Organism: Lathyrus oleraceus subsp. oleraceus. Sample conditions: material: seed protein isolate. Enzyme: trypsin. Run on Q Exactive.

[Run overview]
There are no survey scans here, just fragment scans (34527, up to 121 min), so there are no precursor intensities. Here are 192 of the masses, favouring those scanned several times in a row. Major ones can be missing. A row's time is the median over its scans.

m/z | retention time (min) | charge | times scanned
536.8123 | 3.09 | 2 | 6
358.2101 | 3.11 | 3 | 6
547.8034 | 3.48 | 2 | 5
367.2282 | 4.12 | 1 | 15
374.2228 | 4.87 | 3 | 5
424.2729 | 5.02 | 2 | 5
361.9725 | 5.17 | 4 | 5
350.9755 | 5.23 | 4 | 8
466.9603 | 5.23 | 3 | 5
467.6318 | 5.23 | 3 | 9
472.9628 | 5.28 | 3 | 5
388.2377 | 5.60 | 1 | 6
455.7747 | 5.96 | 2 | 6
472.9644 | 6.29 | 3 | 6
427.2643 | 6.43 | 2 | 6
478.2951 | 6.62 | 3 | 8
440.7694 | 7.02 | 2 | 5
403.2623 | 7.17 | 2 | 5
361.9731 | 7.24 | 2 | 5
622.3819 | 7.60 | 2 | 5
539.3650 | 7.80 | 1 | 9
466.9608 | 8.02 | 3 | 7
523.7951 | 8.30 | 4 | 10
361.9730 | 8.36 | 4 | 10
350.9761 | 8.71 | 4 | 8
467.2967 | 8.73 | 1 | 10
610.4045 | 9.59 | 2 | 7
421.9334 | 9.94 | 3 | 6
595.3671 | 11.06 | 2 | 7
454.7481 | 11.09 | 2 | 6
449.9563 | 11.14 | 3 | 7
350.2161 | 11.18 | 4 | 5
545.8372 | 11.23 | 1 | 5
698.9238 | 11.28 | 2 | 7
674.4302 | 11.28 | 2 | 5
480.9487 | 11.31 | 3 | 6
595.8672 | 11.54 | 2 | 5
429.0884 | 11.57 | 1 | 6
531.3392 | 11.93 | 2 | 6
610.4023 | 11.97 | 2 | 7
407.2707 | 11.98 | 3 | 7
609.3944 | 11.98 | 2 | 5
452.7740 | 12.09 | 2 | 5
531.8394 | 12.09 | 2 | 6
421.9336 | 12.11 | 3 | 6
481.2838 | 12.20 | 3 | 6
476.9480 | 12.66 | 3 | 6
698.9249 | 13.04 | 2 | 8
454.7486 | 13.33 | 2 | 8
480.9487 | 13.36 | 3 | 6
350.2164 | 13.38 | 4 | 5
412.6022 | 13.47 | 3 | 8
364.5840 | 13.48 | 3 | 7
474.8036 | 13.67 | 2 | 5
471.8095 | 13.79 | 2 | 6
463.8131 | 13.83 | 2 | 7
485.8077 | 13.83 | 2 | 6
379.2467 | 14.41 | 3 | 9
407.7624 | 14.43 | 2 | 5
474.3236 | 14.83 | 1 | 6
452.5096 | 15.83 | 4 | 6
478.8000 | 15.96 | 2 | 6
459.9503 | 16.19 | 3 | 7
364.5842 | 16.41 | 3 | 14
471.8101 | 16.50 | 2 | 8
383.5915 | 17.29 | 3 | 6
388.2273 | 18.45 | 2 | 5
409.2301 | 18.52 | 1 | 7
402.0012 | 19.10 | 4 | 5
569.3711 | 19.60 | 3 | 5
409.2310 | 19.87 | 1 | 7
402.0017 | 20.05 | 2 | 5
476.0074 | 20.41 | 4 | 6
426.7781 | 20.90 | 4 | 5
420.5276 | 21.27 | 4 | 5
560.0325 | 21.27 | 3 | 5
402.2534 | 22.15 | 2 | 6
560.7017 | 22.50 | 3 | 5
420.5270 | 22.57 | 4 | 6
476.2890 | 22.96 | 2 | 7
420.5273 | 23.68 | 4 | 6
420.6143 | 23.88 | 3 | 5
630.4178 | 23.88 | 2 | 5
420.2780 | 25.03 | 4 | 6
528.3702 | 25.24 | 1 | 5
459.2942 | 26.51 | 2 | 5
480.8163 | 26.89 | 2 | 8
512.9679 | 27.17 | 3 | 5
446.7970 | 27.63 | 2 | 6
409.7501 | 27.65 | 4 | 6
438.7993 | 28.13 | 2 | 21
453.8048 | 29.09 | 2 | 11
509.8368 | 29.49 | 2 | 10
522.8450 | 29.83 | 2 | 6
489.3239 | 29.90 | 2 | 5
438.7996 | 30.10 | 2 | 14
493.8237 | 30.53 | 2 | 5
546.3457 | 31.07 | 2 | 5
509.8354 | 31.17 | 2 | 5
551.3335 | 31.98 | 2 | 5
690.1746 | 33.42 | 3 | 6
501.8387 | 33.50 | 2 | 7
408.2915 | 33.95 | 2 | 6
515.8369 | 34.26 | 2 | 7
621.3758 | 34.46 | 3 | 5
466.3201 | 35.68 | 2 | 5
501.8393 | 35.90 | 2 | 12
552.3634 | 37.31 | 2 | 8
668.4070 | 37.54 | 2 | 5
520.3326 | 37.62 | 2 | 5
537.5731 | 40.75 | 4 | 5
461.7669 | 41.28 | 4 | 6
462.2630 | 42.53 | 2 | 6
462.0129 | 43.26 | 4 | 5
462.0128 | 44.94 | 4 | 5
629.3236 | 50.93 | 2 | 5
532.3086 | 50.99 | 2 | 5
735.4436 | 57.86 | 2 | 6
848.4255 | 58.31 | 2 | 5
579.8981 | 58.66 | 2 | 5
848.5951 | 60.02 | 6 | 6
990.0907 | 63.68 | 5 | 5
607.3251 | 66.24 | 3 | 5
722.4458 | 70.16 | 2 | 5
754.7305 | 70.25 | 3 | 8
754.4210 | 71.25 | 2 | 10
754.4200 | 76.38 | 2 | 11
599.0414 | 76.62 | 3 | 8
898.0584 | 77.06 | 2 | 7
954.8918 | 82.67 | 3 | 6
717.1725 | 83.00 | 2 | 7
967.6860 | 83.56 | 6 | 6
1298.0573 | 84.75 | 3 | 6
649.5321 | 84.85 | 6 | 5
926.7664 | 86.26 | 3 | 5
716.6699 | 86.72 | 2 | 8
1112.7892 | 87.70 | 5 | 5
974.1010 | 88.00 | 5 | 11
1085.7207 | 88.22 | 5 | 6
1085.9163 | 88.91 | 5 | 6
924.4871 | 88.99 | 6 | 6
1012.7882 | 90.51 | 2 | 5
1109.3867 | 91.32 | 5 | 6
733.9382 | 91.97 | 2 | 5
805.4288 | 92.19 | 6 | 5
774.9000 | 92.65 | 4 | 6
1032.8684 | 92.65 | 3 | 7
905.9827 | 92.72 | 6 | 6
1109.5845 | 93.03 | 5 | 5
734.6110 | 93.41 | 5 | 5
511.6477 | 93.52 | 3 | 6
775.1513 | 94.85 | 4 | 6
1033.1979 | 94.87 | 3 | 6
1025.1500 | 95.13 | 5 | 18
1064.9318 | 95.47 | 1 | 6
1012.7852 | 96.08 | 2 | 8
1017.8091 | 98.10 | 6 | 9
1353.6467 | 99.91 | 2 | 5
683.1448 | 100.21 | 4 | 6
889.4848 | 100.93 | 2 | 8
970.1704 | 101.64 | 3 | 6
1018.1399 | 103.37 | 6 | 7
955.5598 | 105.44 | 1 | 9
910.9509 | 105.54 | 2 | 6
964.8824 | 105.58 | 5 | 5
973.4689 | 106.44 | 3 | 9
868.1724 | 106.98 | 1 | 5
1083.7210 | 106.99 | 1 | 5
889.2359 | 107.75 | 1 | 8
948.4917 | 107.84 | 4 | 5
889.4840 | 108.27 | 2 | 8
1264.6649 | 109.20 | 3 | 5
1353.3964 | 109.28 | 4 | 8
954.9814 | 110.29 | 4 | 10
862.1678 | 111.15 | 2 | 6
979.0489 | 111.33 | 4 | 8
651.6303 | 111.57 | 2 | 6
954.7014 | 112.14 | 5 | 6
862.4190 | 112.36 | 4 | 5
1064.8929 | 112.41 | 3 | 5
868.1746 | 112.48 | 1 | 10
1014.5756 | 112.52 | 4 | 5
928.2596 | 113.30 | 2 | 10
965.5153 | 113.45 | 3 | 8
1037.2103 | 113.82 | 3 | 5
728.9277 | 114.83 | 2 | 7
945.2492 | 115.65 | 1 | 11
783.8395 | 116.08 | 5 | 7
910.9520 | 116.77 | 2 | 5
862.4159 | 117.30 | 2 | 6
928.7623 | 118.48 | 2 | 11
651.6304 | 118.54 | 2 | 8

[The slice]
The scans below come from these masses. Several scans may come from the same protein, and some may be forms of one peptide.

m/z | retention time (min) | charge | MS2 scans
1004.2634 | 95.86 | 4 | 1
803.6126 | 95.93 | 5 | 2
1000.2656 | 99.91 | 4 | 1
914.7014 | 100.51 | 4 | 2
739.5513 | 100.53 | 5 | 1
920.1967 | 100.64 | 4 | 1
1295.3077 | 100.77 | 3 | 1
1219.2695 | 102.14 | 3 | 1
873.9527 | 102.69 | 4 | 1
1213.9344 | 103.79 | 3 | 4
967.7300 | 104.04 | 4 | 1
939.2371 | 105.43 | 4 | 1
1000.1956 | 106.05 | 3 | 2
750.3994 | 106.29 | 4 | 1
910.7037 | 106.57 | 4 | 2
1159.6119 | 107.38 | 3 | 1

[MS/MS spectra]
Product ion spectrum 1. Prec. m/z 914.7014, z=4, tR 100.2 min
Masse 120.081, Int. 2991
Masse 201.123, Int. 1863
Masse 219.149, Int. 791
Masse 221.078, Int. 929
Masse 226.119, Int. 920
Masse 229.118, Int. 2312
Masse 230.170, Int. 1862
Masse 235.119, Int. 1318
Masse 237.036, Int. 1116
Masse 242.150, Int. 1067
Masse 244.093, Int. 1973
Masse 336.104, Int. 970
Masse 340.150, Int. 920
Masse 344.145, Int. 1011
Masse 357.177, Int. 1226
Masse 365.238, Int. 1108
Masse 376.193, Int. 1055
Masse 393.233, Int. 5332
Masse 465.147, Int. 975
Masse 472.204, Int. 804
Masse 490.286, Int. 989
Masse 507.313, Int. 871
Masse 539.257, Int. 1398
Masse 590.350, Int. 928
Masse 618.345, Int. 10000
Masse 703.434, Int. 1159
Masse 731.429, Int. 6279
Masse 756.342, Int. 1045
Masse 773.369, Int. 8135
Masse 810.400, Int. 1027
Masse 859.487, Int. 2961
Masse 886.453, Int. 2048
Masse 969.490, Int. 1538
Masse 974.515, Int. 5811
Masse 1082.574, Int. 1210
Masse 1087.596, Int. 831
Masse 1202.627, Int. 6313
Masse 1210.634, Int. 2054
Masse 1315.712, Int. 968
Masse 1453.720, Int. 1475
Annotation: 376.193 (y3+); 539.257 (y4+); 773.369 (y6+); 886.453 (y7+); 393.233 (b1+); 490.286 (b2+); 618.345 (b3+); 731.429 (b4+); 859.487 (b5+); 974.515 (b6+); 1087.596 (b7+); 1202.627 (b8+); 1315.712 (b9+); 756.342 (y6-NH3+); 969.490 (y8-CH4SO+); 1082.574 (y9-CH4SO+); 1210.634 (y11-CH4SO+); 1453.720 (y13-CH4SO+); 365.238 (a1+); 590.350 (a3+); 703.434 (a4+); 201.123 (internal DL-CO); 226.119 (internal PQ); 229.118 (internal DL); 235.119 (internal PH); 237.036 (internal SC[+45.9877]); 242.150 (internal QL); 244.093 (internal QD); 336.104 (internal VSC[+45.9877]); 344.145 (internal DLD); 357.177 (internal LQD); 465.147 (internal SC[+45.9877]VE); 472.204 (internal QDLD); 120.081 (immonium F); 230.170 (intact tag)
Peptide: [+229.1629]-YPQLQDLDLFVSC[+45.9877]VEINEGALM[+15.9949]LPHYNSR
Estimated confidence: probable, 90%

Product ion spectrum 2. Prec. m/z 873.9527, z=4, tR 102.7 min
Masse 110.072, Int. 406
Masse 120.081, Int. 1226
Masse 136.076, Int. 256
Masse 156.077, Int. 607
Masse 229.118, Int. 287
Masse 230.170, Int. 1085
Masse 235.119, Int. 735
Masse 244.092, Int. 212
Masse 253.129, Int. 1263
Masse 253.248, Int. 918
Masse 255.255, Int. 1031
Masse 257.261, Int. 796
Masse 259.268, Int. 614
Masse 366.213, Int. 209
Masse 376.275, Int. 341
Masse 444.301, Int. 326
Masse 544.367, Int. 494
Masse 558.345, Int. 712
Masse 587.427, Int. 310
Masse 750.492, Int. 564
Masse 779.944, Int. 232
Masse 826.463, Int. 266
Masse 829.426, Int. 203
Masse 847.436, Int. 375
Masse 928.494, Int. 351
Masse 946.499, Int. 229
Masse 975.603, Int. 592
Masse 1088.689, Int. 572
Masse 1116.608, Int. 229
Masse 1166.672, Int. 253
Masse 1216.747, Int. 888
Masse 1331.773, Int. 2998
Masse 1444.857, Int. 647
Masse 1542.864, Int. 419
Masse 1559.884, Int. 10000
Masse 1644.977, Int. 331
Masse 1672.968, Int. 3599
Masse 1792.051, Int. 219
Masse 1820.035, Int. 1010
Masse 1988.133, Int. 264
Annotation: 156.077 (y1+); 253.129 (y2+); 366.213 (y3+); 587.427 (b1+); 750.492 (b2+); 975.603 (b4+); 1088.689 (b5+); 1216.747 (b6+); 1331.773 (b7+); 1444.857 (b8+); 1559.884 (b9+); 1672.968 (b10+); 1820.035 (b11+); 235.119 (y2-H2O+); 1542.864 (b9-NH3+); 1988.133 (b13-H2O+); 1644.977 (a10+); 1792.051 (a11+); 229.118 (internal DL); 244.092 (internal QD); 110.072 (immonium H); 120.081 (immonium F); 136.076 (immonium Y); 230.170 (intact tag)
Peptide: [+229.1629]-K[+229.1629]YPQLQDLDLFVSC[+45.9877]VEINEGALM[+15.9949]LPH
Estimated confidence: probable, 90%

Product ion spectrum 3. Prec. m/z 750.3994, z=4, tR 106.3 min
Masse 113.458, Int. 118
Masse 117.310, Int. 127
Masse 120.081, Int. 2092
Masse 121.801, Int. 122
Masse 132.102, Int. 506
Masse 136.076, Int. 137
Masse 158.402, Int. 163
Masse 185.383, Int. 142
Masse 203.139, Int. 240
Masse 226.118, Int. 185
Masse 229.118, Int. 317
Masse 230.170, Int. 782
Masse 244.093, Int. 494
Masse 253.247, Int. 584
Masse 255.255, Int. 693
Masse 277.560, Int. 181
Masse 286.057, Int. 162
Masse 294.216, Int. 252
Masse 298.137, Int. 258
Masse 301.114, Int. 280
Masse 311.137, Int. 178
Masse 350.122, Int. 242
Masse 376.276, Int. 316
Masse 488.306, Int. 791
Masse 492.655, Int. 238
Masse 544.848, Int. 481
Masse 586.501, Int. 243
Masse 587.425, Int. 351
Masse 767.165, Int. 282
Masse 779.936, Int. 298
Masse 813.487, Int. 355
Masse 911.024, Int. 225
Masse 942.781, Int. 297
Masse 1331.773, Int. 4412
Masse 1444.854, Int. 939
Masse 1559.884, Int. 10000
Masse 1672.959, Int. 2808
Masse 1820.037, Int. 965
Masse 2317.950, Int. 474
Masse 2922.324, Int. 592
Compared with scan 2, the neutral mass is about 494.21 Da lighter. The peaks in common include scan 2's b1+, b7+, b8+, b9+, b10+ and b11+.
Annotation: 132.102 (y1+); 203.139 (y2+); 587.425 (b1+); 294.216 (b1++); 488.306 (b4++); 544.848 (b5++); 1331.773 (b7+); 1444.854 (b8+); 1559.884 (b9+); 1672.959 (b10+); 1820.037 (b11+); 226.118 (internal PQ); 229.118 (internal DL); 244.093 (internal QD); 301.114 (internal NEG); 120.081 (immonium F); 136.076 (immonium Y); 230.170 (intact tag)
Peptide: [+229.1629]-K[+229.1629]YPQLQDLDLFVSC[+45.9877]VEINEGAL
Estimated confidence: probable, 90%

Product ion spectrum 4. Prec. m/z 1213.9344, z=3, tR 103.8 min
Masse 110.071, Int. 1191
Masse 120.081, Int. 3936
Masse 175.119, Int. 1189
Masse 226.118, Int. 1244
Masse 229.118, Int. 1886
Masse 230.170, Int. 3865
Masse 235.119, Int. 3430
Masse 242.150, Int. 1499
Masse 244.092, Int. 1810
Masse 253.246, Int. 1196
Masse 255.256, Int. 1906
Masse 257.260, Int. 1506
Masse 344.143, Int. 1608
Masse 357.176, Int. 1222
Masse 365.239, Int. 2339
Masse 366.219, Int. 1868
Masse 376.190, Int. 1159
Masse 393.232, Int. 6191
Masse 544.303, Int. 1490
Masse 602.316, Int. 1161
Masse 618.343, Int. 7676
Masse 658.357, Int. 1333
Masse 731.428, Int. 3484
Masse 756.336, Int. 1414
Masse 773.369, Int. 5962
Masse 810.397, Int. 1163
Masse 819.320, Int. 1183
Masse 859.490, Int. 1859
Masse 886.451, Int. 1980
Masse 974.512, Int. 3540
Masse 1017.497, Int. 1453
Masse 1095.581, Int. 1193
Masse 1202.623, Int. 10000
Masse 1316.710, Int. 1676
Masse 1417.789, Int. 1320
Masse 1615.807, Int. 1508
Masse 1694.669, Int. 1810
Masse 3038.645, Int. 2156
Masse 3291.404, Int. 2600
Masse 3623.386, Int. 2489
Against scan 1, the neutral mass is about 16.00 Da lighter. The peaks in common include scan 1's b3+, b4+, b5+, b6+, b8+, y3+, y6+ and y7+.
Annotation: 175.119 (y1+); 376.190 (y3+); 773.369 (y6+); 886.451 (y7+); 1017.497 (y8+); 393.232 (b1+); 618.343 (b3+); 731.428 (b4+); 859.490 (b5+); 974.512 (b6+); 1202.623 (b8+); 756.336 (y6-NH3+); 365.239 (a1+); 226.118 (internal PQ); 229.118 (internal DL); 235.119 (internal PH); 242.150 (internal QL); 244.092 (internal QD); 344.143 (internal DLD); 357.176 (internal LQD); 110.071 (immonium H); 120.081 (immonium F); 230.170 (intact tag)
Peptide: [+229.1629]-YPQLQDLDLFVSC[+45.9877]VEINEGALMLPHYNSR
Estimated confidence: probable, 90%

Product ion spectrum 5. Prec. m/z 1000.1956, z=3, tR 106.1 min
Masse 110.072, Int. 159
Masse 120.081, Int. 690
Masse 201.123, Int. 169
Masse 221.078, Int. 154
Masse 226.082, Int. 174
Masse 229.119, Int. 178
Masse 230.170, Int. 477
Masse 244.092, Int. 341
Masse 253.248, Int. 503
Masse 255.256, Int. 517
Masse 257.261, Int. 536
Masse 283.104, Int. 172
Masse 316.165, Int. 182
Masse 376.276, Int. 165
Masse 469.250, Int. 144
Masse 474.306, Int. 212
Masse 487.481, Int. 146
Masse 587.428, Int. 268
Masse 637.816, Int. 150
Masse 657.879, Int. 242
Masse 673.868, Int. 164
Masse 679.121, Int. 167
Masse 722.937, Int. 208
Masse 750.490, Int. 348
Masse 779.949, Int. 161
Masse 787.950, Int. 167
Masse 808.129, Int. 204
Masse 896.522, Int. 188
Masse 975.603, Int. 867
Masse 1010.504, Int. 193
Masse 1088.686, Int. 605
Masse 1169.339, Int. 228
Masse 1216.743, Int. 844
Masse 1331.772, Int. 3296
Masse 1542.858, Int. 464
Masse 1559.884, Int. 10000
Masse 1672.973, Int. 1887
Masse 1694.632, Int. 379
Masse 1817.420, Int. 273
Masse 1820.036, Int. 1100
Same neutral mass as scan 3, in a different charge state and at about the same time. Recurring here: scan 3's b1+, b7+, b9+, b10+ and b11+.
Annotation: 587.428 (b1+); 750.490 (b2+); 975.603 (b4+); 1088.686 (b5+); 1216.743 (b6+); 1331.772 (b7+); 722.937 (b8++); 1559.884 (b9+); 1672.973 (b10+); 1820.036 (b11+); 657.879 (b7-NH3++); 1542.858 (b9-NH3+); 201.123 (internal DL-CO); 229.119 (internal DL); 244.092 (internal QD); 120.081 (immonium F); 230.170 (intact tag)
Peptide: [+229.1629]-K[+229.1629]YPQLQDLDLFVSC[+45.9877]VEINEGAL
Estimated confidence: probable, 90%

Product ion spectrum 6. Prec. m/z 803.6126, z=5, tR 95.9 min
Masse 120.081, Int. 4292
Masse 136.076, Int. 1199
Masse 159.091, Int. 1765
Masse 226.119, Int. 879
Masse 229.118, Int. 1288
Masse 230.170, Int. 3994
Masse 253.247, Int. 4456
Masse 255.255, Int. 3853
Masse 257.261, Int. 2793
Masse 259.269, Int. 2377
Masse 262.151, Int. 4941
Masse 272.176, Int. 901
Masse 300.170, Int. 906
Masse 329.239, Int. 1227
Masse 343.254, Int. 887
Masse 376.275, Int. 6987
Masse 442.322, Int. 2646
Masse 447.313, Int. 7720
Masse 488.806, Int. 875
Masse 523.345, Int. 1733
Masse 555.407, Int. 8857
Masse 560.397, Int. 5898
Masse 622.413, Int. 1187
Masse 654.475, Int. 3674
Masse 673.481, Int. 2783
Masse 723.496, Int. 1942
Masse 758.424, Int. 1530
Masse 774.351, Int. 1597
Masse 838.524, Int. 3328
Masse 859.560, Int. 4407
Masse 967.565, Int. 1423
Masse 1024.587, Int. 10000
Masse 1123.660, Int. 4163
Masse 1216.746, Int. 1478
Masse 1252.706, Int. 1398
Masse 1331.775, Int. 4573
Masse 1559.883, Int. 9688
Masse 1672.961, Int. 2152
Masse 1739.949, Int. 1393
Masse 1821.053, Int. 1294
Compared with scan 2, this peptide measures about 521.24 Da heavier. Recurring here: that scan's b6+, b7+, b9+ and b10+.
Annotation: 262.151 (y2+); 774.351 (y6+); 1216.746 (b6+); 1331.775 (b7+); 1559.883 (b9+); 1672.961 (b10+); 120.081 (immonium F); 136.076 (immonium Y); 230.170 (intact tag)
Peptide: [+229.1629]-K[+229.1629]YPQLQDLDLFVSC[+45.9877]VEINEGALM[+15.9949]LPHYN[+0.9840]SR
Estimated confidence: possible, 60%

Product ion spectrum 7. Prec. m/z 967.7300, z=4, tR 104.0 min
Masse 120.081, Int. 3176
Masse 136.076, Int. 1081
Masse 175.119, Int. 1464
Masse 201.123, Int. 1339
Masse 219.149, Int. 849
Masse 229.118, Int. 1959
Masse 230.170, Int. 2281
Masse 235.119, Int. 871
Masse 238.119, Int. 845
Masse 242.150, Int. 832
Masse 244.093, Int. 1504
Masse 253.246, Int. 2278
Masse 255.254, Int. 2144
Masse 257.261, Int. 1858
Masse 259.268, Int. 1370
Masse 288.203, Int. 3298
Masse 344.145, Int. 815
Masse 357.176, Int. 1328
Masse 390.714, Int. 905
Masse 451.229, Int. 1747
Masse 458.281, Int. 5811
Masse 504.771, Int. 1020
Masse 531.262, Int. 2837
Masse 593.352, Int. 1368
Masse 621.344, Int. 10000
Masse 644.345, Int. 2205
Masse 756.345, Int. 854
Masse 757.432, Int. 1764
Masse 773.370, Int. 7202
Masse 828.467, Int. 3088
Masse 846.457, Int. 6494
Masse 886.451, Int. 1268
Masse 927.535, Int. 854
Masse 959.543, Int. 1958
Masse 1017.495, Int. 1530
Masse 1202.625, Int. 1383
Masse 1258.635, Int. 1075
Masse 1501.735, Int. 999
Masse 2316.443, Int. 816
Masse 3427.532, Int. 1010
Annotation: 175.119 (y1+); 773.370 (y6+); 886.451 (y7+); 1017.495 (y8+); 1258.635 (y11+); 1501.735 (y13+); 458.281 (b1+); 621.344 (b2+); 846.457 (b4+); 959.543 (b5+); 1202.625 (b7+); 756.345 (y6-NH3+); 593.352 (a2+); 201.123 (internal DL-CO); 229.118 (internal DL); 235.119 (internal PH); 242.150 (internal QL); 244.093 (internal QD); 344.145 (internal DLD); 357.176 (internal LQD); 120.081 (immonium F); 136.076 (immonium Y); 230.170 (intact tag)
Peptide: [+229.1629]-K[+100.0160]YPQLQDLDLFVSC[+45.9877]VEINEGALMLPHYNSR
Estimated confidence: possible, 40%

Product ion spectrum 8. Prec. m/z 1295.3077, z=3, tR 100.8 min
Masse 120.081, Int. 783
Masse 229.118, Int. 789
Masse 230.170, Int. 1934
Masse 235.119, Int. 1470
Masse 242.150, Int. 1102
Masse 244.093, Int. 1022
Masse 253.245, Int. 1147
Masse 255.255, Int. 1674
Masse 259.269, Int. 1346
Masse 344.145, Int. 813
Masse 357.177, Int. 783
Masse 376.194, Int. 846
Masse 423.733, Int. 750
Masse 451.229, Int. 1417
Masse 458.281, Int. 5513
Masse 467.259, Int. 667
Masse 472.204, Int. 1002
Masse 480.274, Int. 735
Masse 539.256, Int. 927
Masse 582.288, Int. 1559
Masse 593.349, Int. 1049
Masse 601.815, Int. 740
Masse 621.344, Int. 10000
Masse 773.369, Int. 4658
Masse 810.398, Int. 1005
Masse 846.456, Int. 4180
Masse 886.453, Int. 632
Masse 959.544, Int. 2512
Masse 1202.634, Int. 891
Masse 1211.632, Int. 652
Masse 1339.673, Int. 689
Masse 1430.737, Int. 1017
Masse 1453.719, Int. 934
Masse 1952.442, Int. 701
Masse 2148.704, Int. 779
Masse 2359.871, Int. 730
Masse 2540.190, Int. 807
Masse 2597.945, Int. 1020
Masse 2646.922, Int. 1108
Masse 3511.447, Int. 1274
Annotation: 376.194 (y3+); 539.256 (y4+); 773.369 (y6+); 886.453 (y7+); 458.281 (b1+); 621.344 (b2+); 846.456 (b4+); 423.733 (b4++); 959.544 (b5+); 480.274 (b5++); 1202.634 (b7+); 601.815 (b7++); 1430.737 (b9+); 1339.673 (y12-CH4SO+); 1453.719 (y13-CH4SO+); 593.349 (a2+); 229.118 (internal DL); 235.119 (internal PH); 242.150 (internal QL); 244.093 (internal QD); 344.145 (internal DLD); 357.177 (internal LQD); 467.259 (internal PQLQ); 472.204 (internal QDLD); 582.288 (internal PQLQD); 120.081 (immonium F); 230.170 (intact tag)
Peptide: [+229.1629]-K[+100.0160]YPQLQDLDLFVSC[+45.9877]VEINEGALM[+15.9949]LPHYNSR
Estimated confidence: possible, 40%

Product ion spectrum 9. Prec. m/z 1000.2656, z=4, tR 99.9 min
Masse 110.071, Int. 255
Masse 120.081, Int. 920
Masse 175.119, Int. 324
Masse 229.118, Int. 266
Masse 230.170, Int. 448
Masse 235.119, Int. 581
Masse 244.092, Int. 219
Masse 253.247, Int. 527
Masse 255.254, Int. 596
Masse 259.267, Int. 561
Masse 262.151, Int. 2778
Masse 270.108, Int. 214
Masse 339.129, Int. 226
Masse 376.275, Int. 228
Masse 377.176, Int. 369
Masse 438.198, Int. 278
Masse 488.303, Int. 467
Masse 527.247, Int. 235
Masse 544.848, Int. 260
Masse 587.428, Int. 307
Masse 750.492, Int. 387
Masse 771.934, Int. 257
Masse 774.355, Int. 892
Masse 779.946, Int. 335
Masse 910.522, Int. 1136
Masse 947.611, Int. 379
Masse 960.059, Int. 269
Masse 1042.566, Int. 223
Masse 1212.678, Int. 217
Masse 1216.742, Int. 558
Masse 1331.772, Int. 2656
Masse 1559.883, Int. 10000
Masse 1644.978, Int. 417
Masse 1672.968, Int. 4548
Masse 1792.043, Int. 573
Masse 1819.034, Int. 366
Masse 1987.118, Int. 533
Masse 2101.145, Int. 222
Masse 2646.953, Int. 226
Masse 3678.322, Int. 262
Compared with scan 3, the neutral mass is about 999.46 Da heavier. The peaks in common include scan 3's b1+, b4++, b5++, b7+, b9+ and b10+.
Annotation: 175.119 (y1+); 262.151 (y2+); 377.176 (y3+); 774.355 (y6+); 587.428 (b1+); 750.492 (b2+); 488.303 (b4++); 544.848 (b5++); 1216.742 (b6+); 1331.772 (b7+); 1559.883 (b9+); 1672.968 (b10+); 910.522 (b11++); 960.059 (b12++); 771.934 (b9-NH3++); 1644.978 (a10+); 229.118 (internal DL); 235.119 (internal PH); 244.092 (internal QD); 110.071 (immonium H); 120.081 (immonium F); 230.170 (intact tag)
Peptide: [+229.1629]-K[+229.1629]YPQLQDLDLFVSC[+45.9877]VEINEGALMLPHYN[+0.9840]SR
Estimated confidence: probable, 90%

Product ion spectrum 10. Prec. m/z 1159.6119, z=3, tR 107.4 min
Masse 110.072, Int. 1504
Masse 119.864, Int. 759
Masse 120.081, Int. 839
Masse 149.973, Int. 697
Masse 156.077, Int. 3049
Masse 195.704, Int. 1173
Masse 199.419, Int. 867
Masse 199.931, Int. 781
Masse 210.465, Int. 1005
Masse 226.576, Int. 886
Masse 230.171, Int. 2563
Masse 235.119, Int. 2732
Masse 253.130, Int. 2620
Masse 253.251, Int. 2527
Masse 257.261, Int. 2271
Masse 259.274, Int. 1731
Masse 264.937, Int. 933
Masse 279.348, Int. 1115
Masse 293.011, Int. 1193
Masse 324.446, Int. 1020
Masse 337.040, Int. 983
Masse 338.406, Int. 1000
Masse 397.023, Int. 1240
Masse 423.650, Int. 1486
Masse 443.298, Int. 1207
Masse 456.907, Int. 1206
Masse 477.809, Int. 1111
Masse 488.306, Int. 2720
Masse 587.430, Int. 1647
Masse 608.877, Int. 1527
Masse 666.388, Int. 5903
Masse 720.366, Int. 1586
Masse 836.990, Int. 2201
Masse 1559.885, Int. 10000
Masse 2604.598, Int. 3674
Relative to scan 2, the neutral mass is about 15.97 Da lighter. Recurring here: scan 2's b1+, b9+, y1+ and y2+.
Annotation: 156.077 (y1+); 253.130 (y2+); 587.430 (b1+); 488.306 (b4++); 608.877 (b6++); 666.388 (b7++); 1559.885 (b9+); 836.990 (b10++); 235.119 (y2-H2O+); 110.072 (immonium H); 120.081 (immonium F); 230.171 (intact tag)
Peptide: [+229.1629]-K[+229.1629]YPQLQDLDLFVSC[+45.9877]VEINEGALMLPH
Estimated confidence: probable, 90%

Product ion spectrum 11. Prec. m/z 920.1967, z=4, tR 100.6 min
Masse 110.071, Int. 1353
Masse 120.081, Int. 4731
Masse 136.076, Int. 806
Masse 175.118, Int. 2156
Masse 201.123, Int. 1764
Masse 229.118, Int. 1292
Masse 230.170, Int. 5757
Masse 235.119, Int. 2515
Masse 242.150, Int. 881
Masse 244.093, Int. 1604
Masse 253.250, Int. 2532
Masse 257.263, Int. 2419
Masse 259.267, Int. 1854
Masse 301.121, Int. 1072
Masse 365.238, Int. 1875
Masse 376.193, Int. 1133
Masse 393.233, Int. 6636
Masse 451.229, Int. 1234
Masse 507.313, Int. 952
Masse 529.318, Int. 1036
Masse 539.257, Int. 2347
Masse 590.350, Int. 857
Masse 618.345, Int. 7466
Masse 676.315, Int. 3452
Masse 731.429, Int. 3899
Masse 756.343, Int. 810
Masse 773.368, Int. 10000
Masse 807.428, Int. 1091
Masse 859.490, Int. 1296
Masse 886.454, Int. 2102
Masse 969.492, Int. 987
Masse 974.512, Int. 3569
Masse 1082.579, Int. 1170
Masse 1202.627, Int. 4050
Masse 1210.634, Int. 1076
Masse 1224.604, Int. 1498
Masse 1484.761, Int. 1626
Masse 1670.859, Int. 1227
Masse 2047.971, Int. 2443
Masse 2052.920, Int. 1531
Annotation: 175.118 (y1+); 376.193 (y3+); 539.257 (y4+); 676.315 (y5+); 773.368 (y6+); 886.454 (y7+); 393.233 (b1+); 618.345 (b3+); 731.429 (b4+); 859.490 (b5+); 974.512 (b6+); 1224.604 (b8+); 1484.761 (b10+); 1670.859 (b12+); 2047.971 (b15+); 756.343 (y6-NH3+); 969.492 (y8-CH4SO+); 1082.579 (y9-CH4SO+); 1210.634 (y11-CH4SO+); 365.238 (a1+); 590.350 (a3+); 201.123 (internal DL-CO); 229.118 (internal DL); 235.119 (internal PH); 242.150 (internal QL); 244.093 (internal QD); 110.071 (immonium H); 120.081 (immonium F); 136.076 (immonium Y); 230.170 (intact tag)
Peptide: (tmt)-YPQLQDLDLFVSC(mmts)VEINEGALM(ox)LPHYNSR + a sodium ion in place of a proton (+21.982 Da) (site open)
Estimated confidence: possible, 40%

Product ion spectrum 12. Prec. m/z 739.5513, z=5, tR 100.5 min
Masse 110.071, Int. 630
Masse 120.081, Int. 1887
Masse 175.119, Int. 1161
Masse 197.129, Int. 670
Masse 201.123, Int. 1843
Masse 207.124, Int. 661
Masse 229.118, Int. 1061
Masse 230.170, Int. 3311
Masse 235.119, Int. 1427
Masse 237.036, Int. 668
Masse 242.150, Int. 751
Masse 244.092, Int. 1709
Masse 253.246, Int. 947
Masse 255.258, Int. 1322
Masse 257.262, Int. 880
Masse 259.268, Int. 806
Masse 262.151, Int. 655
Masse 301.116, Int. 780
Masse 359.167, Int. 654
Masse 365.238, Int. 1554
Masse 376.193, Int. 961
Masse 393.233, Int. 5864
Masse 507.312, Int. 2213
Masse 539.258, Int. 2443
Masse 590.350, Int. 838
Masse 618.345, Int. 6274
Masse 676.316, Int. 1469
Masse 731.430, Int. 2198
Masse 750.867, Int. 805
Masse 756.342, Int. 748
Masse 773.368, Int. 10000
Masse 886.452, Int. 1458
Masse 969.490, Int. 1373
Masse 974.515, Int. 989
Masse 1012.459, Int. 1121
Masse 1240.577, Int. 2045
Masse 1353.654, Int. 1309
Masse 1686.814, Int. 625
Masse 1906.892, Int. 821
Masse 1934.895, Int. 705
Annotation: 175.119 (y1+); 262.151 (y2+); 376.193 (y3+); 539.258 (y4+); 676.316 (y5+); 773.368 (y6+); 886.452 (y7+); 393.233 (b1+); 618.345 (b3+); 731.430 (b4+); 1012.459 (b6+); 1240.577 (b8+); 1353.654 (b9+); 1686.814 (b12+); 1934.895 (b14+); 359.167 (y3-NH3+); 756.342 (y6-NH3+); 969.490 (y8-CH4SO+); 365.238 (a1+); 590.350 (a3+); 1906.892 (a14+); 201.123 (internal LD-CO); 207.124 (internal PH-CO); 229.118 (internal LD); 235.119 (internal PH); 237.036 (internal SC[+45.9877]); 242.150 (internal QL); 244.092 (internal NE); 301.116 (internal NEG); 110.071 (immonium H); 120.081 (immonium F); 230.170 (intact tag)
Peptide: (tmt)-YPQLQDLDLFVSC(mmts)VEINEGALM(ox)LPHYNSR with a calcium ion in place of two protons (+37.947 Da) (unlocalised)
Estimated confidence: possible, 40%

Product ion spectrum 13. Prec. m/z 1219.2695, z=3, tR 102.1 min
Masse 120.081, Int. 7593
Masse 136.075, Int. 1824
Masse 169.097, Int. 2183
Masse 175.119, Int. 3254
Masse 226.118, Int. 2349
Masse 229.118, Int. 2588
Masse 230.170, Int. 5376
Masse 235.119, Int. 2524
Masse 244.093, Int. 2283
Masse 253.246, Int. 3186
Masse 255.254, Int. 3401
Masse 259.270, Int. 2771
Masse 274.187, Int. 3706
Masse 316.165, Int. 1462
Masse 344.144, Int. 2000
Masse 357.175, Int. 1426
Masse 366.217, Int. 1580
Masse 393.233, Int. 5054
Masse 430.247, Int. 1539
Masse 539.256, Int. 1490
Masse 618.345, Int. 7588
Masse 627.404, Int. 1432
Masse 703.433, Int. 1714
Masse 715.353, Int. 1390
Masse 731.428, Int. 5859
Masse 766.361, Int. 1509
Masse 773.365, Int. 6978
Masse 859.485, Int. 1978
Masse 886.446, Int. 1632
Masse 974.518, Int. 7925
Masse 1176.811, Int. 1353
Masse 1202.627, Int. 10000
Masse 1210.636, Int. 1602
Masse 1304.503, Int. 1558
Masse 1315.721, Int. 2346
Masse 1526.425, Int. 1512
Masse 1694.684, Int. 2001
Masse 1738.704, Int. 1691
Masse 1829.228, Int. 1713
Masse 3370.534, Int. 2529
Same neutral mass as scan 1, at another charge, but 2 min later. Shared peaks include that scan's b4+, b5+, b6+, b8+, b9+, y4+, y6+ and y7+.
Annotation: 175.119 (y1+); 539.256 (y4+); 773.365 (y6+); 886.446 (y7+); 393.233 (b1+); 618.345 (b3+); 731.428 (b4+); 859.485 (b5+); 974.518 (b6+); 1202.627 (b8+); 1315.721 (b9+); 1210.636 (y11-CH4SO+); 703.433 (a4+); 226.118 (internal PQ); 229.118 (internal DL); 235.119 (internal PH); 244.093 (internal QD); 344.144 (internal DLD); 357.175 (internal LQD); 120.081 (immonium F); 136.075 (immonium Y); 230.170 (intact tag)
Peptide: [+229.1629]-YPQLQDLDLFVSC[+45.9877]VEINEGALM[+15.9949]LPHYNSR
Estimated confidence: probable, 90%

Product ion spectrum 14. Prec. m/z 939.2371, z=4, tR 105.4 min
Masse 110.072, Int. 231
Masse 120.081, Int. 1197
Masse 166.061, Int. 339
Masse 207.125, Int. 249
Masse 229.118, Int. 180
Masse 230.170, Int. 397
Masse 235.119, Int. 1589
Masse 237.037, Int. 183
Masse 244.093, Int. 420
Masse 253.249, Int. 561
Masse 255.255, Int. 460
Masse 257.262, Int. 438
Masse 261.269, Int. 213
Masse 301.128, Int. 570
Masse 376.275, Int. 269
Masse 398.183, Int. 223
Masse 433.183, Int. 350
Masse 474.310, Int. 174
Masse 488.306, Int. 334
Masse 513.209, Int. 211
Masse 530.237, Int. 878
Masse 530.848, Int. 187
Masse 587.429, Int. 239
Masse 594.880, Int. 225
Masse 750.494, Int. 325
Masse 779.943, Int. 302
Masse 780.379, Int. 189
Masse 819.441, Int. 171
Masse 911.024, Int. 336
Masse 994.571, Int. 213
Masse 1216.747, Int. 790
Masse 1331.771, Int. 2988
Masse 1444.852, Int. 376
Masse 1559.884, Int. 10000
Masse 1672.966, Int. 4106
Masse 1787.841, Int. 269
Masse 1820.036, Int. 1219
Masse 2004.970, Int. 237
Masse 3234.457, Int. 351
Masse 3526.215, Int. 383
Relative to scan 10, the neutral mass is about 277.11 Da heavier. The peaks in common include scan 10's b1+, b4++ and b9+. Moved by the same mass: scan 10's y1+ to 433.183 (y3+ here), y2+ to 530.237 (y4+ here).
Annotation: 433.183 (y3+); 530.237 (y4+); 587.429 (b1+); 750.494 (b2+); 488.306 (b4++); 1216.747 (b6+); 1331.771 (b7+); 1444.852 (b8+); 1559.884 (b9+); 1672.966 (b10+); 1820.036 (b11+); 513.209 (y4-NH3+); 994.571 (b13-H2O++); 207.125 (internal PH-CO); 229.118 (internal DL); 235.119 (internal PH); 237.037 (internal SC[+45.9877]); 244.093 (internal QD); 301.128 (internal HY); 398.183 (internal PHY); 110.072 (immonium H); 120.081 (immonium F); 230.170 (intact tag)
Peptide: [+229.1629]-K[+229.1629]YPQLQDLDLFVSC[+45.9877]VEINEGALMLPHYN
Estimated confidence: probable, 90%

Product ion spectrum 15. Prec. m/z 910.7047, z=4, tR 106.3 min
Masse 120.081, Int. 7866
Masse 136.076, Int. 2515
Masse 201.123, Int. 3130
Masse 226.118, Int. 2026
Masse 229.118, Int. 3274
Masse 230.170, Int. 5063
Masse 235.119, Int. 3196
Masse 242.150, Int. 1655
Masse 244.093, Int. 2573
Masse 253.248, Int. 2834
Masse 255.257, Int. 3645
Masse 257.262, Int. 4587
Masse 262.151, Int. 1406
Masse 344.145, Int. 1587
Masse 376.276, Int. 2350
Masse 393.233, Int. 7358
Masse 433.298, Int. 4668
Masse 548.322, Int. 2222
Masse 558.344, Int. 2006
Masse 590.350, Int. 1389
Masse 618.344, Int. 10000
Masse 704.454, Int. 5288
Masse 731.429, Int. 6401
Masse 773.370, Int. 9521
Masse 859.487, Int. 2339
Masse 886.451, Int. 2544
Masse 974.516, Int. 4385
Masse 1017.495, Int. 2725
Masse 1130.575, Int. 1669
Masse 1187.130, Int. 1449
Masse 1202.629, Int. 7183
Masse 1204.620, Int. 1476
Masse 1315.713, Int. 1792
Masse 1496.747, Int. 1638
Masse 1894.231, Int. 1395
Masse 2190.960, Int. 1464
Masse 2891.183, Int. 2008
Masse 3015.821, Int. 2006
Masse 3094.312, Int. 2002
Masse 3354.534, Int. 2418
Same neutral mass as scan 4, in a different charge state, but 2 min later. Shared peaks include that scan's b3+, b4+, b5+, b6+, b8+, y6+, y7+ and y8+.
Annotation: 262.151 (y2+); 773.370 (y6+); 886.451 (y7+); 1017.495 (y8+); 1130.575 (y9+); 393.233 (b1+); 618.344 (b3+); 731.429 (b4+); 859.487 (b5+); 974.516 (b6+); 1202.629 (b8+); 1315.713 (b9+); 590.350 (a3+); 201.123 (internal DL-CO); 226.118 (internal PQ); 229.118 (internal DL); 235.119 (internal PH); 242.150 (internal QL); 244.093 (internal QD); 344.145 (internal DLD); 120.081 (immonium F); 136.076 (immonium Y); 230.170 (intact tag)
Peptide: [+229.1629]-YPQLQDLDLFVSC[+45.9877]VEINEGALMLPHYNSR
Estimated confidence: probable, 90%

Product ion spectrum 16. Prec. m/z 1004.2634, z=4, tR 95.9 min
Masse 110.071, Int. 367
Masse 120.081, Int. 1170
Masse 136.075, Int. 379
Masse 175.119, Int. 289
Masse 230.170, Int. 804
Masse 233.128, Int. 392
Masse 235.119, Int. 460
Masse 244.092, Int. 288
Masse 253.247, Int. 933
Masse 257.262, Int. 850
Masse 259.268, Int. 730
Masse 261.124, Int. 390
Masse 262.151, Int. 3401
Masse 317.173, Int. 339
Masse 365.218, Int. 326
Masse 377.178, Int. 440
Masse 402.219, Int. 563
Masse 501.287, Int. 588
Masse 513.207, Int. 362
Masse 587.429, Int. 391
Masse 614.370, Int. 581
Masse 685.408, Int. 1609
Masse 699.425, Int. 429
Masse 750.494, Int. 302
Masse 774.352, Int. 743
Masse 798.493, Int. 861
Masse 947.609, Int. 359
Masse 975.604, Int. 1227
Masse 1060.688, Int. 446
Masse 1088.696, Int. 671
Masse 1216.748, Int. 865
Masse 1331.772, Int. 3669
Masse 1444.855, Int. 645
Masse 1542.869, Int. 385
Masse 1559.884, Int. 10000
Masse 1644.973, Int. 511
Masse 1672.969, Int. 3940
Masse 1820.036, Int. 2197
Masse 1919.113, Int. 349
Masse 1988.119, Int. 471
Relative to scan 9, this peptide measures about 15.99 Da heavier. Shared peaks include scan 9's b6+, b7+, b9+, b10+, y1+, y2+, y3+ and y6+.
Annotation: 175.119 (y1+); 262.151 (y2+); 377.178 (y3+); 774.352 (y6+); 587.429 (b1+); 750.494 (b2+); 975.604 (b4+); 1088.696 (b5+); 1216.748 (b6+); 1331.772 (b7+); 1444.855 (b8+); 1559.884 (b9+); 1672.969 (b10+); 1820.036 (b11+); 1919.113 (b12+); 1542.869 (b9-NH3+); 1988.119 (b13-H2O+); 947.609 (a4+); 1060.688 (a5+); 1644.973 (a10+); 233.128 (internal YP-CO); 235.119 (internal PH); 244.092 (internal QD); 261.124 (internal YP); 513.207 (internal PHYN[+0.9840]); 110.071 (immonium H); 120.081 (immonium F); 136.075 (immonium Y); 230.170 (intact tag)
Peptide: [+229.1629]-K[+229.1629]YPQLQDLDLFVSC[+45.9877]VEINEGALM[+15.9949]LPHYN[+0.9840]SR
Estimated confidence: probable, 90%

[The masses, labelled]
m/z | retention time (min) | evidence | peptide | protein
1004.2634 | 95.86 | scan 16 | [+229.1629]-K[+229.1629]YPQLQDLDLFVSC[+45.9877]VEINEGALM[+15.9949]LPHYN[+0.9840]SR | cvc
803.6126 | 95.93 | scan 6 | [+229.1629]-K[+229.1629]YPQLQDLDLFVSC[+45.9877]VEINEGALM[+15.9949]LPHYN[+0.9840]SR (uncertain) | cvc, if the peptide is right
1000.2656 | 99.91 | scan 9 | [+229.1629]-K[+229.1629]YPQLQDLDLFVSC[+45.9877]VEINEGALMLPHYN[+0.9840]SR | cvc
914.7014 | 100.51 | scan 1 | [+229.1629]-YPQLQDLDLFVSC[+45.9877]VEINEGALM[+15.9949]LPHYNSR | cvc
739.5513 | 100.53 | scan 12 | (tmt)-YPQLQDLDLFVSC(mmts)VEINEGALM(ox)LPHYNSR plus a calcium ion in place of two protons (+37.947 Da), site not determined (only a guess) | cvc, if the peptide is right
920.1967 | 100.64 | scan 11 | (tmt)-YPQLQDLDLFVSC(mmts)VEINEGALM(ox)LPHYNSR + a sodium ion in place of a proton (+21.982 Da) (site open) (only a guess) | cvc, if the peptide is right
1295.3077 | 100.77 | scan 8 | [+229.1629]-K[+100.0160]YPQLQDLDLFVSC[+45.9877]VEINEGALM[+15.9949]LPHYNSR (only a guess) | cvc, if the peptide is right
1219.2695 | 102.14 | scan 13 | [+229.1629]-YPQLQDLDLFVSC[+45.9877]VEINEGALM[+15.9949]LPHYNSR | cvc
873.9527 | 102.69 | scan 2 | [+229.1629]-K[+229.1629]YPQLQDLDLFVSC[+45.9877]VEINEGALM[+15.9949]LPH | cvc
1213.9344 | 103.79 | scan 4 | [+229.1629]-YPQLQDLDLFVSC[+45.9877]VEINEGALMLPHYNSR | cvc
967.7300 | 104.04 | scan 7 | [+229.1629]-K[+100.0160]YPQLQDLDLFVSC[+45.9877]VEINEGALMLPHYNSR (only a guess) | cvc, if the peptide is right
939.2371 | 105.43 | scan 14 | [+229.1629]-K[+229.1629]YPQLQDLDLFVSC[+45.9877]VEINEGALMLPHYN | cvc
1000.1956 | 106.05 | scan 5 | [+229.1629]-K[+229.1629]YPQLQDLDLFVSC[+45.9877]VEINEGAL | cvc
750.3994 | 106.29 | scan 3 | [+229.1629]-K[+229.1629]YPQLQDLDLFVSC[+45.9877]VEINEGAL | cvc
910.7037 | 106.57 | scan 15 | [+229.1629]-YPQLQDLDLFVSC[+45.9877]VEINEGALMLPHYNSR | cvc
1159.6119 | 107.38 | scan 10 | [+229.1629]-K[+229.1629]YPQLQDLDLFVSC[+45.9877]VEINEGALMLPH | cvc

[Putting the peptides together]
- Scans 1, 2, 3, 4, 5, 9, 10, 13, 14, 15 and 16: 5 peptides of Convicilin (cvc, Q9M3X6). These scans cover residues 436-465 of its 613 residues. Scans 6, 7, 8, 11 and 12 may belong here too.